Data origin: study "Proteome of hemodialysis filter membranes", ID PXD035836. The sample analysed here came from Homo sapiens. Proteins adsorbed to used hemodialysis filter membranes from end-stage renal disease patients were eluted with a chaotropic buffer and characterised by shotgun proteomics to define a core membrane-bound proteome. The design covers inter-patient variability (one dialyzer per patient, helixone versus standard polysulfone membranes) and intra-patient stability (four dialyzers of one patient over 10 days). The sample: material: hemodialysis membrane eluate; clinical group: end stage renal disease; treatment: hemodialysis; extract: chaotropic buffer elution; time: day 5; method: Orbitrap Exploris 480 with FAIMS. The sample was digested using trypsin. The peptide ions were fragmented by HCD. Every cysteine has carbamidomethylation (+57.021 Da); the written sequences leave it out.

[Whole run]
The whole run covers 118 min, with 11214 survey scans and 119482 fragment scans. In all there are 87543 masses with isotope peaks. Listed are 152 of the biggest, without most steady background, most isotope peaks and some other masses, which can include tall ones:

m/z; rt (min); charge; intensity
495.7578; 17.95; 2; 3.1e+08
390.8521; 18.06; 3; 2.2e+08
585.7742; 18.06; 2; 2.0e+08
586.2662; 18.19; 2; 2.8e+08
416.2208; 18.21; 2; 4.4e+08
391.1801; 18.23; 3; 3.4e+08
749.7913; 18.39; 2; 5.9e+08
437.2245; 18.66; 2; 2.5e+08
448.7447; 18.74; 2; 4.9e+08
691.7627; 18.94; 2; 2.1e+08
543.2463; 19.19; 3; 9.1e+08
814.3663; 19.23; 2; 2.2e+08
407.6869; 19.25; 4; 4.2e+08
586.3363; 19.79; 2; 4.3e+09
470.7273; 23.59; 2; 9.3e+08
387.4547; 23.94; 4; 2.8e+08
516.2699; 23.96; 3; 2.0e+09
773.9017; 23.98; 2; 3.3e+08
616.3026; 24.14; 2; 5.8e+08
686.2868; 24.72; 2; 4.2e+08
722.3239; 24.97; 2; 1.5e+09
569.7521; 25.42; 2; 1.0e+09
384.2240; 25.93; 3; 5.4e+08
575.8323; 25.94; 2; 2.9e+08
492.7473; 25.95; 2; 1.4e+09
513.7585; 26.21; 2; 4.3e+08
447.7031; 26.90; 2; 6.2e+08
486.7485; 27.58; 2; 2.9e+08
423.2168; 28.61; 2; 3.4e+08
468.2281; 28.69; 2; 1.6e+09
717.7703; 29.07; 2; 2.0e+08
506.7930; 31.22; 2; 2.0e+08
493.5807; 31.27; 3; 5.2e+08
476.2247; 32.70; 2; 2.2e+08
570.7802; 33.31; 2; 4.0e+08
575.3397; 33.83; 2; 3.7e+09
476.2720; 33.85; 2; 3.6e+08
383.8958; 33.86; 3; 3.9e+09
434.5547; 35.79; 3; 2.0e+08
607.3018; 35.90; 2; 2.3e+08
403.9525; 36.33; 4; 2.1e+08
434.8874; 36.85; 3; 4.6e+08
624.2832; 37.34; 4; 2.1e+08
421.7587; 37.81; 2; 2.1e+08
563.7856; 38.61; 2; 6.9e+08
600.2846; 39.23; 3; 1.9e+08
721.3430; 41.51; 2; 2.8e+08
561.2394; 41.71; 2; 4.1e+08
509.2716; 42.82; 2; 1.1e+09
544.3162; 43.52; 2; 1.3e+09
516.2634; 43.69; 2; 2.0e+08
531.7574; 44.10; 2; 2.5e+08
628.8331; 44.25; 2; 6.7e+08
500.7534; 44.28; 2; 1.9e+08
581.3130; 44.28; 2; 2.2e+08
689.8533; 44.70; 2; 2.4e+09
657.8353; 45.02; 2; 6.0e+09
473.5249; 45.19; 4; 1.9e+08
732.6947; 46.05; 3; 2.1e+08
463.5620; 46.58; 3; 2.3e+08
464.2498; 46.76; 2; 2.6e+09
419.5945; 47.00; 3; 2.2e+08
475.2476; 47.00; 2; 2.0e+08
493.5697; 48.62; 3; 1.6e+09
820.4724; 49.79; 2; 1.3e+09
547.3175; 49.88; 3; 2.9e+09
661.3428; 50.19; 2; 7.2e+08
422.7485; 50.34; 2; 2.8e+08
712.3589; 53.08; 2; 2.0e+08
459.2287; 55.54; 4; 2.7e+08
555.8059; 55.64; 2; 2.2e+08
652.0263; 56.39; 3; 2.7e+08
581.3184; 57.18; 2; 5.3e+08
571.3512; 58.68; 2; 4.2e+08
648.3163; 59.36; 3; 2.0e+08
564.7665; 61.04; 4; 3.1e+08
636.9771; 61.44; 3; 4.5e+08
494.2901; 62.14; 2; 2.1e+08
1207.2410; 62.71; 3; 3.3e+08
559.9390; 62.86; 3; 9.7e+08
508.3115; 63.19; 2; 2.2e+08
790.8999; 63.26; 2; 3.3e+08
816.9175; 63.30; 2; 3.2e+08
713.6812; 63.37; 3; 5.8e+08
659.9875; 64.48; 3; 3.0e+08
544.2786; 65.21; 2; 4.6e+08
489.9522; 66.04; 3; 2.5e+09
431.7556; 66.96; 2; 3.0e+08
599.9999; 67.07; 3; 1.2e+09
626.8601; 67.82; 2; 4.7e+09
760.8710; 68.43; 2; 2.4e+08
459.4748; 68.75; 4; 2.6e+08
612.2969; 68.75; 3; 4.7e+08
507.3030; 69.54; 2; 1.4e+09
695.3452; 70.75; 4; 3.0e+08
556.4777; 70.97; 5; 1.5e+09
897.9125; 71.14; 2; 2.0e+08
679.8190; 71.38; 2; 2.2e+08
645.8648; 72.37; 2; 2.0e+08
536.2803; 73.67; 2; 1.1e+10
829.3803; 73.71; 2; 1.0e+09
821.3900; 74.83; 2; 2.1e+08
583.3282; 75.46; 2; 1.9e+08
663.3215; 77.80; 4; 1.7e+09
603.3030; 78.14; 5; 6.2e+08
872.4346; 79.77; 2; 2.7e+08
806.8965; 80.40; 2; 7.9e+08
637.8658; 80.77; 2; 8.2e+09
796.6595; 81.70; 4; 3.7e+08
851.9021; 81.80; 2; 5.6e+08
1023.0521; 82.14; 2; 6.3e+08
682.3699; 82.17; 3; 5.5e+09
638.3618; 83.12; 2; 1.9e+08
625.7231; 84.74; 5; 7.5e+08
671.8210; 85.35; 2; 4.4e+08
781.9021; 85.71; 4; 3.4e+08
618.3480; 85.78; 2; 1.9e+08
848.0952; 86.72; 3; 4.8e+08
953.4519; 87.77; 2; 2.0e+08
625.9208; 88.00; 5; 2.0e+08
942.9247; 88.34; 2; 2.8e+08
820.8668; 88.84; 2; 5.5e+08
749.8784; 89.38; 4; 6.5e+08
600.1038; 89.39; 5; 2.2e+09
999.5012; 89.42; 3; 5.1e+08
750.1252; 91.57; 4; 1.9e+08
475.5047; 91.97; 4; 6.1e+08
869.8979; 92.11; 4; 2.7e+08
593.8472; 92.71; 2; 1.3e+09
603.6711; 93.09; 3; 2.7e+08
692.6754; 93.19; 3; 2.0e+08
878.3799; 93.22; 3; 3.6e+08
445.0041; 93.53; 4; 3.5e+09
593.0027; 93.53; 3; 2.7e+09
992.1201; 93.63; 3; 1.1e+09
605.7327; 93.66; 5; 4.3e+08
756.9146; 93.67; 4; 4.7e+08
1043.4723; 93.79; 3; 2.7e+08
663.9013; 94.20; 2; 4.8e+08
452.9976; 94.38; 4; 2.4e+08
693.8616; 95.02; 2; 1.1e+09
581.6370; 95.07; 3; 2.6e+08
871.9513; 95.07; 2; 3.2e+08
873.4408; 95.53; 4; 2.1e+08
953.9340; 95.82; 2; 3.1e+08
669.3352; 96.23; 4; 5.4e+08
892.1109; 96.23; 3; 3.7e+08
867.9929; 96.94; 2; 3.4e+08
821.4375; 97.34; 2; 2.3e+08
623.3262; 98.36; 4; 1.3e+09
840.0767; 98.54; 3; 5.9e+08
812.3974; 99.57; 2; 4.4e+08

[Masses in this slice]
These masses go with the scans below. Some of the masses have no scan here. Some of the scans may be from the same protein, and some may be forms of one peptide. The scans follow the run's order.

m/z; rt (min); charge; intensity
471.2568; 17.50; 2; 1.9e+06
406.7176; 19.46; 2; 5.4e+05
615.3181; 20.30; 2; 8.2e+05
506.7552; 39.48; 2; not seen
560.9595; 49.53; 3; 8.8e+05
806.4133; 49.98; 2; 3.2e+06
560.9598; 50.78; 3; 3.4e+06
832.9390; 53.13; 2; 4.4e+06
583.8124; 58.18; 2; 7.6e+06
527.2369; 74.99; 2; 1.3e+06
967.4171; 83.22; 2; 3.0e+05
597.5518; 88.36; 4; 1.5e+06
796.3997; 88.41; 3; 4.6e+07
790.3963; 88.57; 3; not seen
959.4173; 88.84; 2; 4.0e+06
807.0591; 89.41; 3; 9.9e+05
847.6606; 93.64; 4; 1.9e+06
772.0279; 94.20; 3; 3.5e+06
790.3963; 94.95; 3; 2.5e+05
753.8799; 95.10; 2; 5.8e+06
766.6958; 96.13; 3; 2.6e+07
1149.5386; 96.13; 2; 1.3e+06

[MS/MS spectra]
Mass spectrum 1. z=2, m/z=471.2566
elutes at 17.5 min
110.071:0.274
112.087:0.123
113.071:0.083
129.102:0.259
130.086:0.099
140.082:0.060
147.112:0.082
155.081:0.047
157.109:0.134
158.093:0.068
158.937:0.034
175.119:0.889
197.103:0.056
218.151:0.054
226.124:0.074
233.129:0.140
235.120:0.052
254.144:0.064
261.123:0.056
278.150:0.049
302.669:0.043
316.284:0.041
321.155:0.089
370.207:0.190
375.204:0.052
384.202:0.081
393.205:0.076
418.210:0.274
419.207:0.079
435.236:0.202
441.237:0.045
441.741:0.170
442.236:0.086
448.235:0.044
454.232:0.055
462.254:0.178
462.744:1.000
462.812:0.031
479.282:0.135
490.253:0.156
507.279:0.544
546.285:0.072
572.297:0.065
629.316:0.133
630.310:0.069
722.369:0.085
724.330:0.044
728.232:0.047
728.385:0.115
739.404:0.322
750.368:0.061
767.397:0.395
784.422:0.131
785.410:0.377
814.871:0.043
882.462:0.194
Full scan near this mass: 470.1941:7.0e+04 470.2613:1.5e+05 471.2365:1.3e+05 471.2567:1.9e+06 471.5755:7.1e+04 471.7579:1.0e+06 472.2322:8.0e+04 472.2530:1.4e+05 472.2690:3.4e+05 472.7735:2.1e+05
Fragment annotation:
m/z 110.071: imm(H)
m/z 112.087: imm(R-NH3)
m/z 157.109: y1-H2O
m/z 158.093: y1-NH3
m/z 175.119: y1
m/z 197.103: b2-NH3
m/z 233.129: int(PY-CO)
m/z 235.120: int(HP)
m/z 254.144: b5++
m/z 261.123: int(PY)
m/z 302.669: b6++
m/z 321.155: y2-NH3
m/z 384.202: b7++
m/z 393.205: y7++
m/z 418.210: y3-NH3
m/z 435.236: y3
m/z 462.254: parent-H2O++
m/z 462.744: parent-NH3++
m/z 479.282: a5
m/z 490.253: b5-NH3
m/z 507.279: b5
m/z 572.297: y4
m/z 629.316: y5
m/z 728.385: y6
m/z 739.404: a7
m/z 750.368: b7-NH3
m/z 767.397: b7
m/z 785.410: y7
Best match: RGVGHPYR
Certainty: 99%

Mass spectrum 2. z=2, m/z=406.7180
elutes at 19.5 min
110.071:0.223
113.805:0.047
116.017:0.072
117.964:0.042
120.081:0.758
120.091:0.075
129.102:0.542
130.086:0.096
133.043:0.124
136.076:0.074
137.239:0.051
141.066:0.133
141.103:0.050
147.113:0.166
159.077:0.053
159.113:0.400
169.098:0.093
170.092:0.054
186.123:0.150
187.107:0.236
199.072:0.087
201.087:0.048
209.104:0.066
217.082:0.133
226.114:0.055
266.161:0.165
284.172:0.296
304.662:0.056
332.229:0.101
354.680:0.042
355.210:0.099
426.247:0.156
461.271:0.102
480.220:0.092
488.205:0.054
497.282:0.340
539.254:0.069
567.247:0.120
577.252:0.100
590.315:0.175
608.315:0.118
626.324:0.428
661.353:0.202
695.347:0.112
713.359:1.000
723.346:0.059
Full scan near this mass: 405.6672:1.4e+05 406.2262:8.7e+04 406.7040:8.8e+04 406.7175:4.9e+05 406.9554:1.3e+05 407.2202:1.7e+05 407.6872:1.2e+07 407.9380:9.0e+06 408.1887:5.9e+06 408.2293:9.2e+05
Fragment annotation:
m/z 110.071: imm(H)
m/z 129.102: y1-H2O
m/z 130.086: y1-NH3
m/z 147.113: y1
m/z 159.113: a2
m/z 169.098: b2-H2O
m/z 187.107: b2
m/z 199.072: int(SE-H2O)
m/z 201.087: int(EA)
m/z 209.104: int(AH)
m/z 217.082: int(SE)
m/z 266.161: y2-H2O
m/z 284.172: y2
m/z 304.662: y6-H2O++
m/z 355.210: y3
m/z 426.247: y4
m/z 497.282: y5
m/z 608.315: y6-H2O
m/z 626.324: y6
m/z 695.347: y7-H2O
m/z 713.359: y7
Best match: VSEAAAHK
Certainty: 99%

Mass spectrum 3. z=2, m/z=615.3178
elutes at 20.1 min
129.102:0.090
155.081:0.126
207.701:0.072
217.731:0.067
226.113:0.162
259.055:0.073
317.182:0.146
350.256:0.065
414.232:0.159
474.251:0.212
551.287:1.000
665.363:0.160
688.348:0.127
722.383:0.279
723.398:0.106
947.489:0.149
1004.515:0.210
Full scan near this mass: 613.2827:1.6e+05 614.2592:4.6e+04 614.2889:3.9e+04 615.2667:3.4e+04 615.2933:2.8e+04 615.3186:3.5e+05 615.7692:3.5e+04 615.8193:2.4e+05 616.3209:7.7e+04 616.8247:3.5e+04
Fragment annotation:
m/z 129.102: y1-H2O
m/z 155.081: int(PG)
m/z 317.182: y3
m/z 414.232: y4
m/z 474.251: y10++
m/z 551.287: y12++
m/z 665.363: y7
m/z 722.383: y8
m/z 947.489: y10
m/z 1004.515: y11
Best match: GAPGPQGPPGPP(+15.99)GK
Certainty: 70%

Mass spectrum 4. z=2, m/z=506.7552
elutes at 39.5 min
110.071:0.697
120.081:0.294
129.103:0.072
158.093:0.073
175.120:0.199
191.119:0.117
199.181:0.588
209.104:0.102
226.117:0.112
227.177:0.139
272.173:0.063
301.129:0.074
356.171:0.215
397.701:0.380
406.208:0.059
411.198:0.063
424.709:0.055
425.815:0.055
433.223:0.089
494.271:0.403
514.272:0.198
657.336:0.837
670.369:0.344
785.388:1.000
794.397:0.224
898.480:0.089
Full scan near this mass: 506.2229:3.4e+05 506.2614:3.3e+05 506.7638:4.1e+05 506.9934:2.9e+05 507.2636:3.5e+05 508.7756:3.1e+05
Fragment annotation:
m/z 110.071: imm(H)
m/z 120.081: imm(F)
m/z 158.093: y1-NH3
m/z 175.120: y1
m/z 191.119: a2
m/z 209.104: int(AH)
m/z 301.129: int(HY)
m/z 356.171: b3
m/z 397.701: y6++
m/z 406.208: y3-NH3
m/z 424.709: y7-NH3++
m/z 433.223: y7++
m/z 494.271: y4
m/z 657.336: y5
m/z 794.397: y6
Best match: FAHYATFR
Certainty: 99%

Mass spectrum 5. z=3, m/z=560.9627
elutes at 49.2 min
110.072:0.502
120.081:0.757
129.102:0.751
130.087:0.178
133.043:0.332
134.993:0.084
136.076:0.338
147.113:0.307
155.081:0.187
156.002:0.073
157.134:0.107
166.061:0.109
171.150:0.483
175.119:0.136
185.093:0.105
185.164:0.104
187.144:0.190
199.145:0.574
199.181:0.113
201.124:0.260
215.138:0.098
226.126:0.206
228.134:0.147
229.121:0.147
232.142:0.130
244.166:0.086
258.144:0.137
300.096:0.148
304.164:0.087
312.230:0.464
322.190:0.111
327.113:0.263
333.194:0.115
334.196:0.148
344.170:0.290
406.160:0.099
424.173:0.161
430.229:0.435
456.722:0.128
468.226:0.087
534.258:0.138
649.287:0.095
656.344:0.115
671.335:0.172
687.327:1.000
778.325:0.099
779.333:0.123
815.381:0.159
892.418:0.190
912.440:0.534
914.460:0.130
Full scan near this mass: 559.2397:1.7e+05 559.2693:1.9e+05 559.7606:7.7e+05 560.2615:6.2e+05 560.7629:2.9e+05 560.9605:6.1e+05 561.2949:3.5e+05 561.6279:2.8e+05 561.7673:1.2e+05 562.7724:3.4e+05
Fragment annotation:
m/z 129.102: y1-H2O
m/z 130.087: y1-NH3
m/z 133.043: imm(C(cam))
m/z 147.113: y1
m/z 171.150: a2
m/z 199.145: b2
m/z 258.144: y2-H2O
m/z 312.230: b3
m/z 344.170: y7++
m/z 430.229: y4
m/z 456.722: y10++
m/z 687.327: y7
m/z 815.381: y9
m/z 912.440: y10
Best match: VVLLPSCPGAP(+15.99)GSPGEK
Certainty: 40%

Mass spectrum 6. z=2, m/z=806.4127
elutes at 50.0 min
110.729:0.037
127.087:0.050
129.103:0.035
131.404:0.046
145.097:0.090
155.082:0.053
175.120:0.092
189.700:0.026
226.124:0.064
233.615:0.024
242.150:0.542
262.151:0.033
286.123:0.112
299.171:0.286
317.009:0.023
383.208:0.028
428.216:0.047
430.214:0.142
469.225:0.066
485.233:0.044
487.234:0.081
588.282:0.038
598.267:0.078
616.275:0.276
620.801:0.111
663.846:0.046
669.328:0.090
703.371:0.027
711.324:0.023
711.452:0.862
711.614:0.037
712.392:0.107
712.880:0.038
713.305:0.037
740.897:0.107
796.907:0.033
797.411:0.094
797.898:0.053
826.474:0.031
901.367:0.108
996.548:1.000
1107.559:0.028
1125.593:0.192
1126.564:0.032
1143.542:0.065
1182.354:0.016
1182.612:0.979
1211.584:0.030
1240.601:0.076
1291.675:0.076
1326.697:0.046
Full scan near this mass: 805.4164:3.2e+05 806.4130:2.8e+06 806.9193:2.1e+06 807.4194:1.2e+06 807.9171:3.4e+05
Fragment annotation:
m/z 175.120: y1
m/z 242.150: int(P(+15.99)K)
m/z 299.171: int(GP(+15.99)K)
m/z 428.216: int(P(+15.99)KGE)
m/z 430.214: b4
m/z 469.225: b5-H2O
m/z 487.234: b5
m/z 588.282: a6
m/z 598.267: b6-H2O
m/z 616.275: b6
m/z 703.371: y13-H2O++
m/z 711.324: b7-H2O
m/z 711.452: y6
m/z 712.392: y13++
m/z 740.897: y14++
m/z 797.411: parent-H2O++
m/z 797.898: parent-NH3++
m/z 826.474: y7
m/z 901.367: b9
m/z 996.548: y9
m/z 1125.593: y10
m/z 1182.612: y11
Best match: MGP(+15.99)KGEP(+15.99)GDPVNLLR
Certainty: 30%
Other possibilities: M(+15.99)GPKGEP(+15.99)GDPVNLLR [5%]
The doubt is over which residue is modified.

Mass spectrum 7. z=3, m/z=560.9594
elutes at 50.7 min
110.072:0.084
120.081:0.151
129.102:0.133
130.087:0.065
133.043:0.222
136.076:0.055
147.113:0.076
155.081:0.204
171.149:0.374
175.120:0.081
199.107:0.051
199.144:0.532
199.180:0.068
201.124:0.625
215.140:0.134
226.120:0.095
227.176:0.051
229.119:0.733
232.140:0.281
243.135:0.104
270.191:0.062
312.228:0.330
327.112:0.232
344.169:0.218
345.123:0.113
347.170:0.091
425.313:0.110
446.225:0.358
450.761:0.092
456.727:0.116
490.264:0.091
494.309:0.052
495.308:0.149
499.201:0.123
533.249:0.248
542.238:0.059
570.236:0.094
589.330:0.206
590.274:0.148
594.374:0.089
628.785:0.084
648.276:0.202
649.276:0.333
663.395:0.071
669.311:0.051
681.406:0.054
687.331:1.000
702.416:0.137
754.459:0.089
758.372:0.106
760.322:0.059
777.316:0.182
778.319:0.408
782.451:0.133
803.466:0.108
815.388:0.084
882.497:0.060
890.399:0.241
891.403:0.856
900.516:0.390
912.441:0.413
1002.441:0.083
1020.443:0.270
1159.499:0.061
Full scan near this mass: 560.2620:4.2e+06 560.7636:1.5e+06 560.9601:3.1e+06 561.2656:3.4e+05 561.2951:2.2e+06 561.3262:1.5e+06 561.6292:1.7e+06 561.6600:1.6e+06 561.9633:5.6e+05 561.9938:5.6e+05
Fragment annotation:
m/z 129.102: y1-H2O
m/z 130.087: y1-NH3
m/z 133.043: imm(C(cam))
m/z 147.113: y1
m/z 171.149: a2
m/z 199.144: b2
m/z 226.120: int(PGA)
m/z 312.228: b3
m/z 327.112: int(PSC-H2O)
m/z 344.169: y7++
m/z 345.123: int(PSC)
m/z 425.313: b4
m/z 446.225: y4
m/z 456.727: y10++
m/z 499.201: int(PSCPG)
m/z 570.236: int(PSCPGA)
m/z 590.274: y6
m/z 628.785: y13++
m/z 687.331: y7
m/z 758.372: y8
m/z 815.388: y9
m/z 912.441: y10
m/z 1159.499: y12
Best match: VVLLPSCPGAPGSP(+15.99)GEK
Certainty: 70%

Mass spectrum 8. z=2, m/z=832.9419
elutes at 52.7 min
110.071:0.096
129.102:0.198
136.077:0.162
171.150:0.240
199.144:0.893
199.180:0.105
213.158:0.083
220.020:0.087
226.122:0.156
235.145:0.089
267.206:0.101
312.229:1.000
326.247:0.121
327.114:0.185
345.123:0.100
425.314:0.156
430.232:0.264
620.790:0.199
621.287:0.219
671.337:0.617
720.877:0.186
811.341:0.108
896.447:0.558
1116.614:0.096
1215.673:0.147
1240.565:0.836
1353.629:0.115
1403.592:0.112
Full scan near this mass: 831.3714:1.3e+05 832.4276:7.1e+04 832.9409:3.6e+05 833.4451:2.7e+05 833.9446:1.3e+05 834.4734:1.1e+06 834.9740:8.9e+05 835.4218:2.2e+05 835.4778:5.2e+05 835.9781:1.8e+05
Fragment annotation:
m/z 129.102: y1-H2O
m/z 171.150: a2
m/z 199.144: b2
m/z 213.158: int(VL)
m/z 312.229: b3
m/z 326.247: int(VLL)
m/z 327.114: int(PSC-H2O)
m/z 345.123: int(PSC)
m/z 425.314: b4
m/z 430.232: y4
m/z 620.790: y13++
m/z 621.287: y13++ M+1
m/z 671.337: y7
m/z 896.447: y10
m/z 1240.565: y13
Best match: VVLLPSCPGAPGSPGEK
Certainty: 90%

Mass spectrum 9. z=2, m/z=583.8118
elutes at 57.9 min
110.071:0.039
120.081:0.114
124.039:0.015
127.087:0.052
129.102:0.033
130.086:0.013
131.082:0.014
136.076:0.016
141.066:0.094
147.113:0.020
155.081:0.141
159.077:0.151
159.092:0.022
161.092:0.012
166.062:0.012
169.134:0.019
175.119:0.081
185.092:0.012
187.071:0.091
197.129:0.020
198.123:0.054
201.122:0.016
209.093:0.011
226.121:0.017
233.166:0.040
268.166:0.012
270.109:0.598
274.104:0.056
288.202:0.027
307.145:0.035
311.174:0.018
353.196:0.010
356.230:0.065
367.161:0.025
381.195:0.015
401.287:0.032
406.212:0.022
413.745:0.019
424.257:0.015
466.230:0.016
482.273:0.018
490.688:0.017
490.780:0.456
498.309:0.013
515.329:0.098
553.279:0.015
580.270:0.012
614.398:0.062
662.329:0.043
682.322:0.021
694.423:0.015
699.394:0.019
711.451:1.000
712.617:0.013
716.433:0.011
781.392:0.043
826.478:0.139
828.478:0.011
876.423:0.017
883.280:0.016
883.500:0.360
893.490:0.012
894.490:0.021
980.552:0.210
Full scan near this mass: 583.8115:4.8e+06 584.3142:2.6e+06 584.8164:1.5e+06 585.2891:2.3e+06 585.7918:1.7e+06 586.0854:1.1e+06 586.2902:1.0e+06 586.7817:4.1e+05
Fragment annotation:
m/z 127.087: int(PG-CO)
m/z 155.081: int(PG)
m/z 159.077: a2
m/z 169.134: int(PV-CO)
m/z 175.119: y1
m/z 187.071: b2
m/z 197.129: int(PV)
m/z 270.109: int(PGD)
m/z 288.202: y2
m/z 311.174: int(PVN)
m/z 356.230: y6++
m/z 367.161: int(PGDP)
m/z 401.287: y3
m/z 413.745: y7++
m/z 424.257: int(PVNL)
m/z 466.230: int(PGDPV)
m/z 490.780: y9++
m/z 498.309: y4-NH3
m/z 515.329: y4
m/z 580.270: int(PGDPVN)
m/z 614.398: y5
m/z 694.423: y6-NH3
m/z 711.451: y6
m/z 826.478: y7
m/z 883.500: y8
m/z 980.552: y9
Best match: GEPGDPVNLLR
Certainty: 99%
Probable second peptide in the scan: TGDIVEFVCK, charge 2, m/z 584.29; its peaks: y1 147.113, b3 274.104, y2 307.145, y3 406.212, y4 553.279, y5 682.322, y6 781.392

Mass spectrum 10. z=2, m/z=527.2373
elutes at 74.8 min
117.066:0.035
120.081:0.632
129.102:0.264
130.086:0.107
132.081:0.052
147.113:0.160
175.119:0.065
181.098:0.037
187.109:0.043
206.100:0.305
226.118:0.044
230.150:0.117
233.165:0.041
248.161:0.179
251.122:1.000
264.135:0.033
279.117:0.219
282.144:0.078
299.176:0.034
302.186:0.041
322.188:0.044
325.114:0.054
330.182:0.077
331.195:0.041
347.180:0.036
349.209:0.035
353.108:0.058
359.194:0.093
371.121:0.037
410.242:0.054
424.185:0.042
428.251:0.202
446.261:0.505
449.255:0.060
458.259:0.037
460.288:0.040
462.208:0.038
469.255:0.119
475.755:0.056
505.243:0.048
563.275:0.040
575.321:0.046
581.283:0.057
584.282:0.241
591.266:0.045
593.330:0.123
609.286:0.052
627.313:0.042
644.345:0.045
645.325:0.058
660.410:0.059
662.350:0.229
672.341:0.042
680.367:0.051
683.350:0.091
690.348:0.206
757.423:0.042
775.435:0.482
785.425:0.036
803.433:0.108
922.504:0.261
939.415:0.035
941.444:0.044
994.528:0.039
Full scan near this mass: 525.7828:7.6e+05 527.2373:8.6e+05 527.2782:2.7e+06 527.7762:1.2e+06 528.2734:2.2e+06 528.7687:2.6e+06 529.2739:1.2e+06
Fragment annotation:
m/z 120.081: imm(F)
m/z 175.119: y1
m/z 322.188: y2
m/z 353.108: b4-H2O
m/z 371.121: b4
m/z 469.255: y3
m/z 584.282: y4
m/z 683.350: y5
Best match: (-17.03)-QDGSVDFFR
Certainty: 99%

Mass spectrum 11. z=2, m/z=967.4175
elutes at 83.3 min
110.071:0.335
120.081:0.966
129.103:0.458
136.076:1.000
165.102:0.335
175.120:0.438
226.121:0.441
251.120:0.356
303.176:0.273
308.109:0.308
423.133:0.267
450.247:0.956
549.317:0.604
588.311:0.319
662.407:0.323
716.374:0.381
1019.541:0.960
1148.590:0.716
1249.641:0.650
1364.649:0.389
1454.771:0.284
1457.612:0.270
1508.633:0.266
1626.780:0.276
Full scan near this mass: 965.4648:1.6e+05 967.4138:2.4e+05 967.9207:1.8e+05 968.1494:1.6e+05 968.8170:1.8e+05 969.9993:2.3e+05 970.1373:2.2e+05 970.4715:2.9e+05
Fragment annotation:
m/z 120.081: imm(F)
m/z 175.120: y1
m/z 303.176: y2
m/z 308.109: b2
m/z 423.133: b3
m/z 450.247: y3
m/z 549.317: y4
m/z 662.407: y5
m/z 1019.541: y9
m/z 1148.590: y10
m/z 1249.641: y11
m/z 1364.649: y12
Best match: FCDM(+15.99)DTEGGGWLVFQR
Certainty: 99%

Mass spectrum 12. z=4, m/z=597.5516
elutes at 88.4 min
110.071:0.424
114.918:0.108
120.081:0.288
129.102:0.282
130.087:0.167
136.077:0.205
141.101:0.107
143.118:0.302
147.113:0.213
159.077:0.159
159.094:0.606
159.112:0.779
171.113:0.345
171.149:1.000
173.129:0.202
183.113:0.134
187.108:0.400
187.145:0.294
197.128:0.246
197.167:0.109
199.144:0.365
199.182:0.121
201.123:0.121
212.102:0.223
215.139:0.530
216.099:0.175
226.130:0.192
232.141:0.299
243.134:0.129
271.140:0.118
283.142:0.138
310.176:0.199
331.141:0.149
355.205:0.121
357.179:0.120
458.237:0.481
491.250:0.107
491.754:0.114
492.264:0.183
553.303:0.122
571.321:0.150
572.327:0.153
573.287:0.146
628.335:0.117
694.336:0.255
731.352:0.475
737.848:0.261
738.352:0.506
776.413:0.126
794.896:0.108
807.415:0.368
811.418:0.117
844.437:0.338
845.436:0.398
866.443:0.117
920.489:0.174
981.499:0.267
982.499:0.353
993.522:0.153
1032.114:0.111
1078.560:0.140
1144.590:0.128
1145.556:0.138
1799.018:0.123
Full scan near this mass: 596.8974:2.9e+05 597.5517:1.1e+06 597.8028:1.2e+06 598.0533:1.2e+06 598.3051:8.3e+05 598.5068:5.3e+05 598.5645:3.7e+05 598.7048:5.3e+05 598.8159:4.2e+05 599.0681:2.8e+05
Fragment annotation:
m/z 110.071: imm(H)
m/z 136.077: imm(Y)
m/z 159.094: imm(W)
m/z 215.139: a2
m/z 232.141: y2
m/z 243.134: b2
m/z 331.141: int(SGW)
m/z 357.179: y6-H2O++
m/z 458.237: y4
m/z 491.250: y8++
m/z 491.754: y8++ M+1
m/z 553.303: b5-H2O
m/z 571.321: y5
m/z 628.335: b6
m/z 694.336: y11++
m/z 731.352: y6
m/z 737.848: y12++
m/z 844.437: y7
m/z 981.499: y8
Best match: ELLSQGATLSGWYHLCLPEGR
Certainty: 99%

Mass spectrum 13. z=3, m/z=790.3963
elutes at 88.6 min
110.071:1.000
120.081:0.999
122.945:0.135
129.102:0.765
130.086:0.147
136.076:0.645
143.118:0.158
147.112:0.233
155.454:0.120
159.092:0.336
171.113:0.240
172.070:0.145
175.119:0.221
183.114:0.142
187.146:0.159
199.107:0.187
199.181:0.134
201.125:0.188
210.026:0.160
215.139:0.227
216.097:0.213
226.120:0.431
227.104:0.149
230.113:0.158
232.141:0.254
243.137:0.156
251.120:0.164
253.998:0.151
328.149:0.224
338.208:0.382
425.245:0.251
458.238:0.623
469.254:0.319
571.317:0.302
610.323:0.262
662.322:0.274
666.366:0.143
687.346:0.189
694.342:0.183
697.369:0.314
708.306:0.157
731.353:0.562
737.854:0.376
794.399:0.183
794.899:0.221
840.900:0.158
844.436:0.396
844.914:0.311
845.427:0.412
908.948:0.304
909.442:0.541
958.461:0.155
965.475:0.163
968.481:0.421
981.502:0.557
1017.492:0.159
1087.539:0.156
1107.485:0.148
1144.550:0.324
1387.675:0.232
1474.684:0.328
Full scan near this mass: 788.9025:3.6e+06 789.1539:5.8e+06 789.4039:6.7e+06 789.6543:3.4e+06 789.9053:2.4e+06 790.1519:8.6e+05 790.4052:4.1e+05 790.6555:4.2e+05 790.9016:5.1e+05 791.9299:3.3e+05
Relative to scan 12, this peptide measures about 18.01 Da lighter. The peaks in common include scan 12's y2, y4, y5, y6, y7, y8, y11++ and y12++. Shifted by that mass: that scan's b6 to 610.323.
Fragment annotation:
m/z 110.071: imm(H)
m/z 136.076: imm(Y)
m/z 159.092: imm(W)
m/z 175.119: y1
m/z 183.114: int(LS-H2O)
m/z 187.146: int(TL-CO)
m/z 199.107: int(PE-CO)
m/z 201.125: int(LS)
m/z 215.139: int(TL)
m/z 216.097: int(SQ)
m/z 227.104: int(PE)
m/z 230.113: int(GAT)
m/z 232.141: y2
m/z 338.208: b3
m/z 425.245: b4
m/z 458.238: y4
m/z 571.317: y5
m/z 610.323: b6
m/z 694.342: y11++
m/z 731.353: y6
m/z 737.854: y12++
m/z 794.399: y13++
m/z 794.899: y13++ M+1
m/z 844.436: y7
m/z 844.914: y14++
m/z 908.948: y16++
m/z 909.442: y16++ M+1
m/z 965.475: b10-NH3
m/z 981.502: y8
m/z 1144.550: y9
m/z 1387.675: y11
m/z 1474.684: y12
Best match: (-18.01)-ELLSQGATLSGWYHLCLPEGR
Certainty: 60%

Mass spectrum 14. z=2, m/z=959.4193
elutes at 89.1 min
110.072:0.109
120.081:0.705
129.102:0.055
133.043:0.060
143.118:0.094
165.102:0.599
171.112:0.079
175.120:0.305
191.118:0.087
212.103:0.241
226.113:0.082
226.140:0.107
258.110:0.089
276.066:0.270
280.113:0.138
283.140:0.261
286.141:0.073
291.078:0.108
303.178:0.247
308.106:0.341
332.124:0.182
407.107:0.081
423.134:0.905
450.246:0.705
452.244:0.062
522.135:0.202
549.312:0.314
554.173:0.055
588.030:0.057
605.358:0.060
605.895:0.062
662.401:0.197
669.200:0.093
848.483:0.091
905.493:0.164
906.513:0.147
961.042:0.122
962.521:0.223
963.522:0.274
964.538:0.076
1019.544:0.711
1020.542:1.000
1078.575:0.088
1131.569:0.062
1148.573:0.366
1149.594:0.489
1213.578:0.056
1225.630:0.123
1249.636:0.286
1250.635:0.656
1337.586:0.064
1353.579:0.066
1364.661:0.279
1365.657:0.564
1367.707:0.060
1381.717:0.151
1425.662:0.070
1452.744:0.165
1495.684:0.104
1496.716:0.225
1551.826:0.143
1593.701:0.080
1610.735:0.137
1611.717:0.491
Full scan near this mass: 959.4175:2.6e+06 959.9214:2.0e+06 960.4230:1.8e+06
Relative to scan 11, this peptide measures about 16.00 Da lighter. Recurring here: that scan's y2, y3, y4, y5, y9, y10, y11 and y12.
Fragment annotation:
m/z 120.081: imm(F)
m/z 133.043: imm(C(cam))
m/z 175.120: y1
m/z 276.066: int(CD)
m/z 280.113: a2
m/z 303.178: y2
m/z 308.106: b2
m/z 407.107: int(CDM)
m/z 423.134: b3
m/z 450.246: y3
m/z 522.135: int(CDMD)
m/z 549.312: y4
m/z 554.173: b4
m/z 662.401: y5
m/z 669.200: b5
m/z 848.483: y6
m/z 905.493: y7
m/z 962.521: y8
m/z 1019.544: y9
m/z 1131.569: y10-NH3
m/z 1148.573: y10
m/z 1249.636: y11
m/z 1364.661: y12
m/z 1495.684: y13
m/z 1593.701: y14-NH3
m/z 1610.735: y14
Best match: FCDMDTEGGGWLVFQR
Certainty: 99%

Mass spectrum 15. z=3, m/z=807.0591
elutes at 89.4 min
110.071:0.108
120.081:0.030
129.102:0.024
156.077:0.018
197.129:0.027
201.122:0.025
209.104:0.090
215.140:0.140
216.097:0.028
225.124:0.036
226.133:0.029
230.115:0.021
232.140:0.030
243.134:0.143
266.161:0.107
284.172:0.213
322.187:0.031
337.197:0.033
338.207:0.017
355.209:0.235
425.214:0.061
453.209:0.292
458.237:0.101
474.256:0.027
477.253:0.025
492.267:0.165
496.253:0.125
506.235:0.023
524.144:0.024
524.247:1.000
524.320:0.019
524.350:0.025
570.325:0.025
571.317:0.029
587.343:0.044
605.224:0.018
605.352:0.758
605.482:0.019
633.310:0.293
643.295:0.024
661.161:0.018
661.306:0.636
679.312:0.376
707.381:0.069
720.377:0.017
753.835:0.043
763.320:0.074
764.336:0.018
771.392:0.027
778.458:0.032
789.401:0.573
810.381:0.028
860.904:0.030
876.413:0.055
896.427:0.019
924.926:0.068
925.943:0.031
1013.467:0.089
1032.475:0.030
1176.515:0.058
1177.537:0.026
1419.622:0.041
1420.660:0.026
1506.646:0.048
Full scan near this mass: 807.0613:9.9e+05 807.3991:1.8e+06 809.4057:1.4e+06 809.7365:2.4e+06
Fragment annotation: nothing assigned
Best match: no reliable match

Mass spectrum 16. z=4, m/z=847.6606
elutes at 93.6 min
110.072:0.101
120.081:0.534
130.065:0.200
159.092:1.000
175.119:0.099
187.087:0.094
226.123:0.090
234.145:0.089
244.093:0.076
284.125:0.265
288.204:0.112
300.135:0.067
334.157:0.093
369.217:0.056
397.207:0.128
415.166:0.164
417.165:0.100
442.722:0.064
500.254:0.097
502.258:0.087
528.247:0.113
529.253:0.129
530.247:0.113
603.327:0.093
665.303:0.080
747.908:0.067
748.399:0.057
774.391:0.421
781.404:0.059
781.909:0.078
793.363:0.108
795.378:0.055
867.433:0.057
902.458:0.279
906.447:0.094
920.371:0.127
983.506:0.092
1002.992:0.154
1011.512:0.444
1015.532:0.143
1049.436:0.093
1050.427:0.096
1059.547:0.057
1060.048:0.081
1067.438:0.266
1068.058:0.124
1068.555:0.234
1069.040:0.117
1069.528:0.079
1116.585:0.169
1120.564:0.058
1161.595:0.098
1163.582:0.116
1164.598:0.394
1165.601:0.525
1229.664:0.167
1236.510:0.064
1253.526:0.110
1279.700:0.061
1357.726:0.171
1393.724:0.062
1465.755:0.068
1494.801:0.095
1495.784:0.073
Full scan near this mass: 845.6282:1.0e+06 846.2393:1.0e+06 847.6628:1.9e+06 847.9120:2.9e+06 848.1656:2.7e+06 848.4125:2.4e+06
Fragment annotation:
m/z 110.072: imm(H)
m/z 120.081: imm(F)
m/z 159.092: imm(W)
m/z 175.119: y1
m/z 244.093: int(NE)
m/z 288.204: y2
m/z 334.157: int(FW)
m/z 442.722: y7-H2O++
m/z 603.327: y4
m/z 774.391: y6
m/z 902.458: y7
m/z 920.371: b9
m/z 1002.992: y17-NH3++
m/z 1011.512: y17++
m/z 1015.532: y8
m/z 1049.436: b10-H2O
m/z 1050.427: b10-NH3
m/z 1059.547: y18-NH3++
m/z 1060.048: y18-NH3++ M+1
m/z 1067.438: b10
m/z 1068.058: y18++
m/z 1068.555: y18++ M+1
m/z 1116.585: y9
m/z 1229.664: y10
m/z 1236.510: b11-NH3
m/z 1253.526: b11
m/z 1357.726: y11
m/z 1494.801: y12
Best match: AGFGNQESEFWLGNENLHQLTLQGNWELR
Certainty: 99%

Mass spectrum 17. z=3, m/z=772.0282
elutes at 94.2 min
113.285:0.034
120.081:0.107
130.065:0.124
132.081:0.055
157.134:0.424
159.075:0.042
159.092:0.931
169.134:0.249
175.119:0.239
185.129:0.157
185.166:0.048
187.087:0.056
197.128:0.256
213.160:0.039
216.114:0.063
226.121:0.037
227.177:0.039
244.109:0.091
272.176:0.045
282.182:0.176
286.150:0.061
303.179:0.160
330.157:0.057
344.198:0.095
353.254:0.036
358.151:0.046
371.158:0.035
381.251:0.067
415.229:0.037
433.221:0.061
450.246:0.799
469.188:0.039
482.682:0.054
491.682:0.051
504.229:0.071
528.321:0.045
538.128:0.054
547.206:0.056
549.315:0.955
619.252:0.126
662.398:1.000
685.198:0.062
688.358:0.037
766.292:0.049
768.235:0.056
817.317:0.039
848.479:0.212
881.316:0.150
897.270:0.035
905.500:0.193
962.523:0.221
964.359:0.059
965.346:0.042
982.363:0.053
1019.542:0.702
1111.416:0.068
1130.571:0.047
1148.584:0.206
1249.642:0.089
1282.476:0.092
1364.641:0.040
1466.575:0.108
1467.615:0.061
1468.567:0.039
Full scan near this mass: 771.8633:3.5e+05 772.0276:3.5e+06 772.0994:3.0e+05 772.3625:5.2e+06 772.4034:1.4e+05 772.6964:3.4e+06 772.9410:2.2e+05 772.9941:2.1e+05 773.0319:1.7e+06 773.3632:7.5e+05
Against scan 11, the neutral mass is about 380.24 Da heavier. Recurring here: that scan's y1, y2, y3, y4, y5, y9, y10 and y11.
Fragment annotation:
m/z 120.081: imm(F)
m/z 157.134: a2
m/z 159.092: imm(W)
m/z 169.134: int(PV-CO)
m/z 175.119: y1
m/z 185.129: b2
m/z 185.166: int(LV-CO)
m/z 197.128: int(PV)
m/z 213.160: int(LV)
m/z 216.114: int(GW-CO)
m/z 244.109: int(GW)
m/z 282.182: b3
m/z 286.150: y2-NH3
m/z 303.179: y2
m/z 344.198: int(PVF)
m/z 353.254: a4
m/z 358.151: int(GGGW)
m/z 381.251: b4
m/z 433.221: y3-NH3
m/z 450.246: y3
m/z 504.229: int(PVFC)
m/z 528.321: b5
m/z 538.128: int(CDM(+15.99)D)
m/z 549.315: y4
m/z 619.252: int(PVFCD)
m/z 662.398: y5
m/z 766.292: int(PVFCDM(+15.99))
m/z 848.479: y6
m/z 905.500: y7
m/z 962.523: y8
m/z 1019.542: y9
m/z 1130.571: y10-H2O
m/z 1148.584: y10
m/z 1249.642: y11
Best match: ALPVFCDM(+15.99)DTEGGGWLVFQR
Certainty: 99%

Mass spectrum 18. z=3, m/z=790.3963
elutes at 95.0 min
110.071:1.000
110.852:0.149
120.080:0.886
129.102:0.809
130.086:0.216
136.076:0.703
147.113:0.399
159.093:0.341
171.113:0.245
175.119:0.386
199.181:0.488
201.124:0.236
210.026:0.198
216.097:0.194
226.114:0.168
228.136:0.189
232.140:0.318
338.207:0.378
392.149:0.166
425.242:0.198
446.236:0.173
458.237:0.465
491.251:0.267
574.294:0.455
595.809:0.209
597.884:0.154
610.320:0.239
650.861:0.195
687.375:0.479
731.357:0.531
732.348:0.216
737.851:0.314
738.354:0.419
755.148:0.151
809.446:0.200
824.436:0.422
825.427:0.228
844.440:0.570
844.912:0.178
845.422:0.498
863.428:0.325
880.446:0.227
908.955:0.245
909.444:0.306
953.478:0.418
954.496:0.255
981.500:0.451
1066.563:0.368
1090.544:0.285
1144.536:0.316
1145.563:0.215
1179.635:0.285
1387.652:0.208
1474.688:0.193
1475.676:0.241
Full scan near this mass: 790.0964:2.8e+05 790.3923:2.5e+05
Relative to scan 12, the neutral mass is about 18.01 Da lighter. Recurring here: scan 12's y2, y4, y6, y7, y8, y8++ and y12++. Shifted by that mass: that scan's b6 to 610.320.
Fragment annotation:
m/z 110.071: imm(H)
m/z 136.076: imm(Y)
m/z 159.093: imm(W)
m/z 175.119: y1
m/z 201.124: int(LS)
m/z 216.097: int(SQ)
m/z 232.140: y2
m/z 338.207: b3
m/z 425.242: b4
m/z 458.237: y4
m/z 491.251: y8++
m/z 610.320: b6
m/z 731.357: y6
m/z 737.851: y12++
m/z 738.354: y12++ M+1
m/z 844.440: y7
m/z 844.912: y14++
m/z 880.446: y15++
m/z 908.955: y16++
m/z 981.500: y8
m/z 1387.652: y11
m/z 1474.688: y12
Best match: (-18.01)-ELLSQGATLSGWYHLCLPEGR
Certainty: 75%

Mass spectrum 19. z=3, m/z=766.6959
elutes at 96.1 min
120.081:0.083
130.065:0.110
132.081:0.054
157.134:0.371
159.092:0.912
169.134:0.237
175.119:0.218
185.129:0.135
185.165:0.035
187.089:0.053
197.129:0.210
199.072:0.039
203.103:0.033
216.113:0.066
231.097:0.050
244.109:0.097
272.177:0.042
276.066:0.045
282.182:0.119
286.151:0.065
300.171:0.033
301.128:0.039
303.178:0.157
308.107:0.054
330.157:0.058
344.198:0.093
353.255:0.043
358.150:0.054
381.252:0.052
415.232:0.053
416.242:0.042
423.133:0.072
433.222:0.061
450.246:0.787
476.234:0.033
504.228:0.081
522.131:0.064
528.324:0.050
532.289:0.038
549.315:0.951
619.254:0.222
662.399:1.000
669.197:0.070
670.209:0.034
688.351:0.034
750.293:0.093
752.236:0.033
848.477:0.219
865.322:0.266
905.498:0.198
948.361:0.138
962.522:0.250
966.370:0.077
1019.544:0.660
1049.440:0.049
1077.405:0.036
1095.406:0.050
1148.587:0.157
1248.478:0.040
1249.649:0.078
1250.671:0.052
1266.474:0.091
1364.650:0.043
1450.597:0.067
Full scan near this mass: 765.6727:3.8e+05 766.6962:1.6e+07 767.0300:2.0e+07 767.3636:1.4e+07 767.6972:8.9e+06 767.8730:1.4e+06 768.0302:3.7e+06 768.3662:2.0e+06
Compared with scan 17, this peptide measures about 16.00 Da lighter. Recurring here: scan 17's y3, y4, y5, y6, y7, y8, y9 and y10.
Fragment annotation:
m/z 120.081: imm(F)
m/z 157.134: a2
m/z 159.092: imm(W)
m/z 169.134: int(PV-CO)
m/z 175.119: y1
m/z 185.129: b2
m/z 197.129: int(PV)
m/z 203.103: int(TE-CO)
m/z 216.113: int(GW-CO)
m/z 231.097: int(TE)
m/z 244.109: int(GW)
m/z 272.177: int(WL-CO)
m/z 276.066: int(CD)
m/z 282.182: b3
m/z 286.151: y2-NH3
m/z 300.171: int(WL)
m/z 301.128: int(GGW)
m/z 303.178: y2
m/z 308.107: int(FC)
m/z 344.198: int(PVF)
m/z 353.255: a4
m/z 358.150: int(GGGW)
m/z 381.252: b4
m/z 423.133: int(FCD)
m/z 433.222: y3-NH3
m/z 450.246: y3
m/z 504.228: int(PVFC)
m/z 522.131: int(CDMD)
m/z 528.324: b5
m/z 532.289: y4-NH3
m/z 549.315: y4
m/z 619.254: int(PVFCD)
m/z 662.399: y5
m/z 688.351: b6
m/z 750.293: int(PVFCDM)
m/z 848.477: y6
m/z 905.498: y7
m/z 962.522: y8
m/z 1019.544: y9
m/z 1049.440: b9
m/z 1148.587: y10
m/z 1364.650: y12
m/z 1450.597: b14
Best match: ALPVFCDMDTEGGGWLVFQR
Certainty: 99%

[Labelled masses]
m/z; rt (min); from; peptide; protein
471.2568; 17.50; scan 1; RGVGHPYR; FCN3
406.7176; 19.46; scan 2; VSEAAAHK; FCN3
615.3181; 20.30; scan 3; GAPGPQGPPGPP(+15.99)GK (uncertain); FCN3, if the peptide is right
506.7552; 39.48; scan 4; FAHYATFR; FCN3
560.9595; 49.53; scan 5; VVLLPSCPGAP(+15.99)GSPGEK (only a guess); FCN3, if the peptide is right
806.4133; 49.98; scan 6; MGP(+15.99)KGEP(+15.99)GDPVNLLR (only a guess); FCN3, if the peptide is right
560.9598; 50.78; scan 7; VVLLPSCPGAPGSP(+15.99)GEK (uncertain); FCN3, if the peptide is right
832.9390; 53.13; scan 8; VVLLPSCPGAPGSPGEK; FCN3
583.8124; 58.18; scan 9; GEPGDPVNLLR; FCN3
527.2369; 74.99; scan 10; (-17.03)-QDGSVDFFR; FCN3
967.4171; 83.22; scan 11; FCDM(+15.99)DTEGGGWLVFQR; FCN3
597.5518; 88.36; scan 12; ELLSQGATLSGWYHLCLPEGR; FCN3
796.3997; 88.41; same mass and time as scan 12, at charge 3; ELLSQGATLSGWYHLCLPEGR; FCN3
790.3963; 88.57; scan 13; (-18.01)-ELLSQGATLSGWYHLCLPEGR (uncertain); FCN3, if the peptide is right
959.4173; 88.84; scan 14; FCDMDTEGGGWLVFQR; FCN3
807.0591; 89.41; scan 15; unknown; -
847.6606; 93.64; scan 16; AGFGNQESEFWLGNENLHQLTLQGNWELR; FCN3
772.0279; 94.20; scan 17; ALPVFCDM(+15.99)DTEGGGWLVFQR; FCN3
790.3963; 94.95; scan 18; (-18.01)-ELLSQGATLSGWYHLCLPEGR (uncertain); FCN3, if the peptide is right
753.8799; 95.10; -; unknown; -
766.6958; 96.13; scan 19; ALPVFCDMDTEGGGWLVFQR; FCN3
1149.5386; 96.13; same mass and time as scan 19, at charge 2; ALPVFCDMDTEGGGWLVFQR; FCN3

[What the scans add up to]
- Scans 1, 2, 4, 8, 9, 10, 11, 12, 14, 16, 17 and 19: 10 peptides of Ficolin-3 (FCN3, O75636). These scans cover residues 40-56, 75-85, 95-135, 137-145, 152-180, 192-199, 269-276 and 285-292 of its 299 residues. Scans 3, 5, 6, 7, 13 and 18 may belong here too.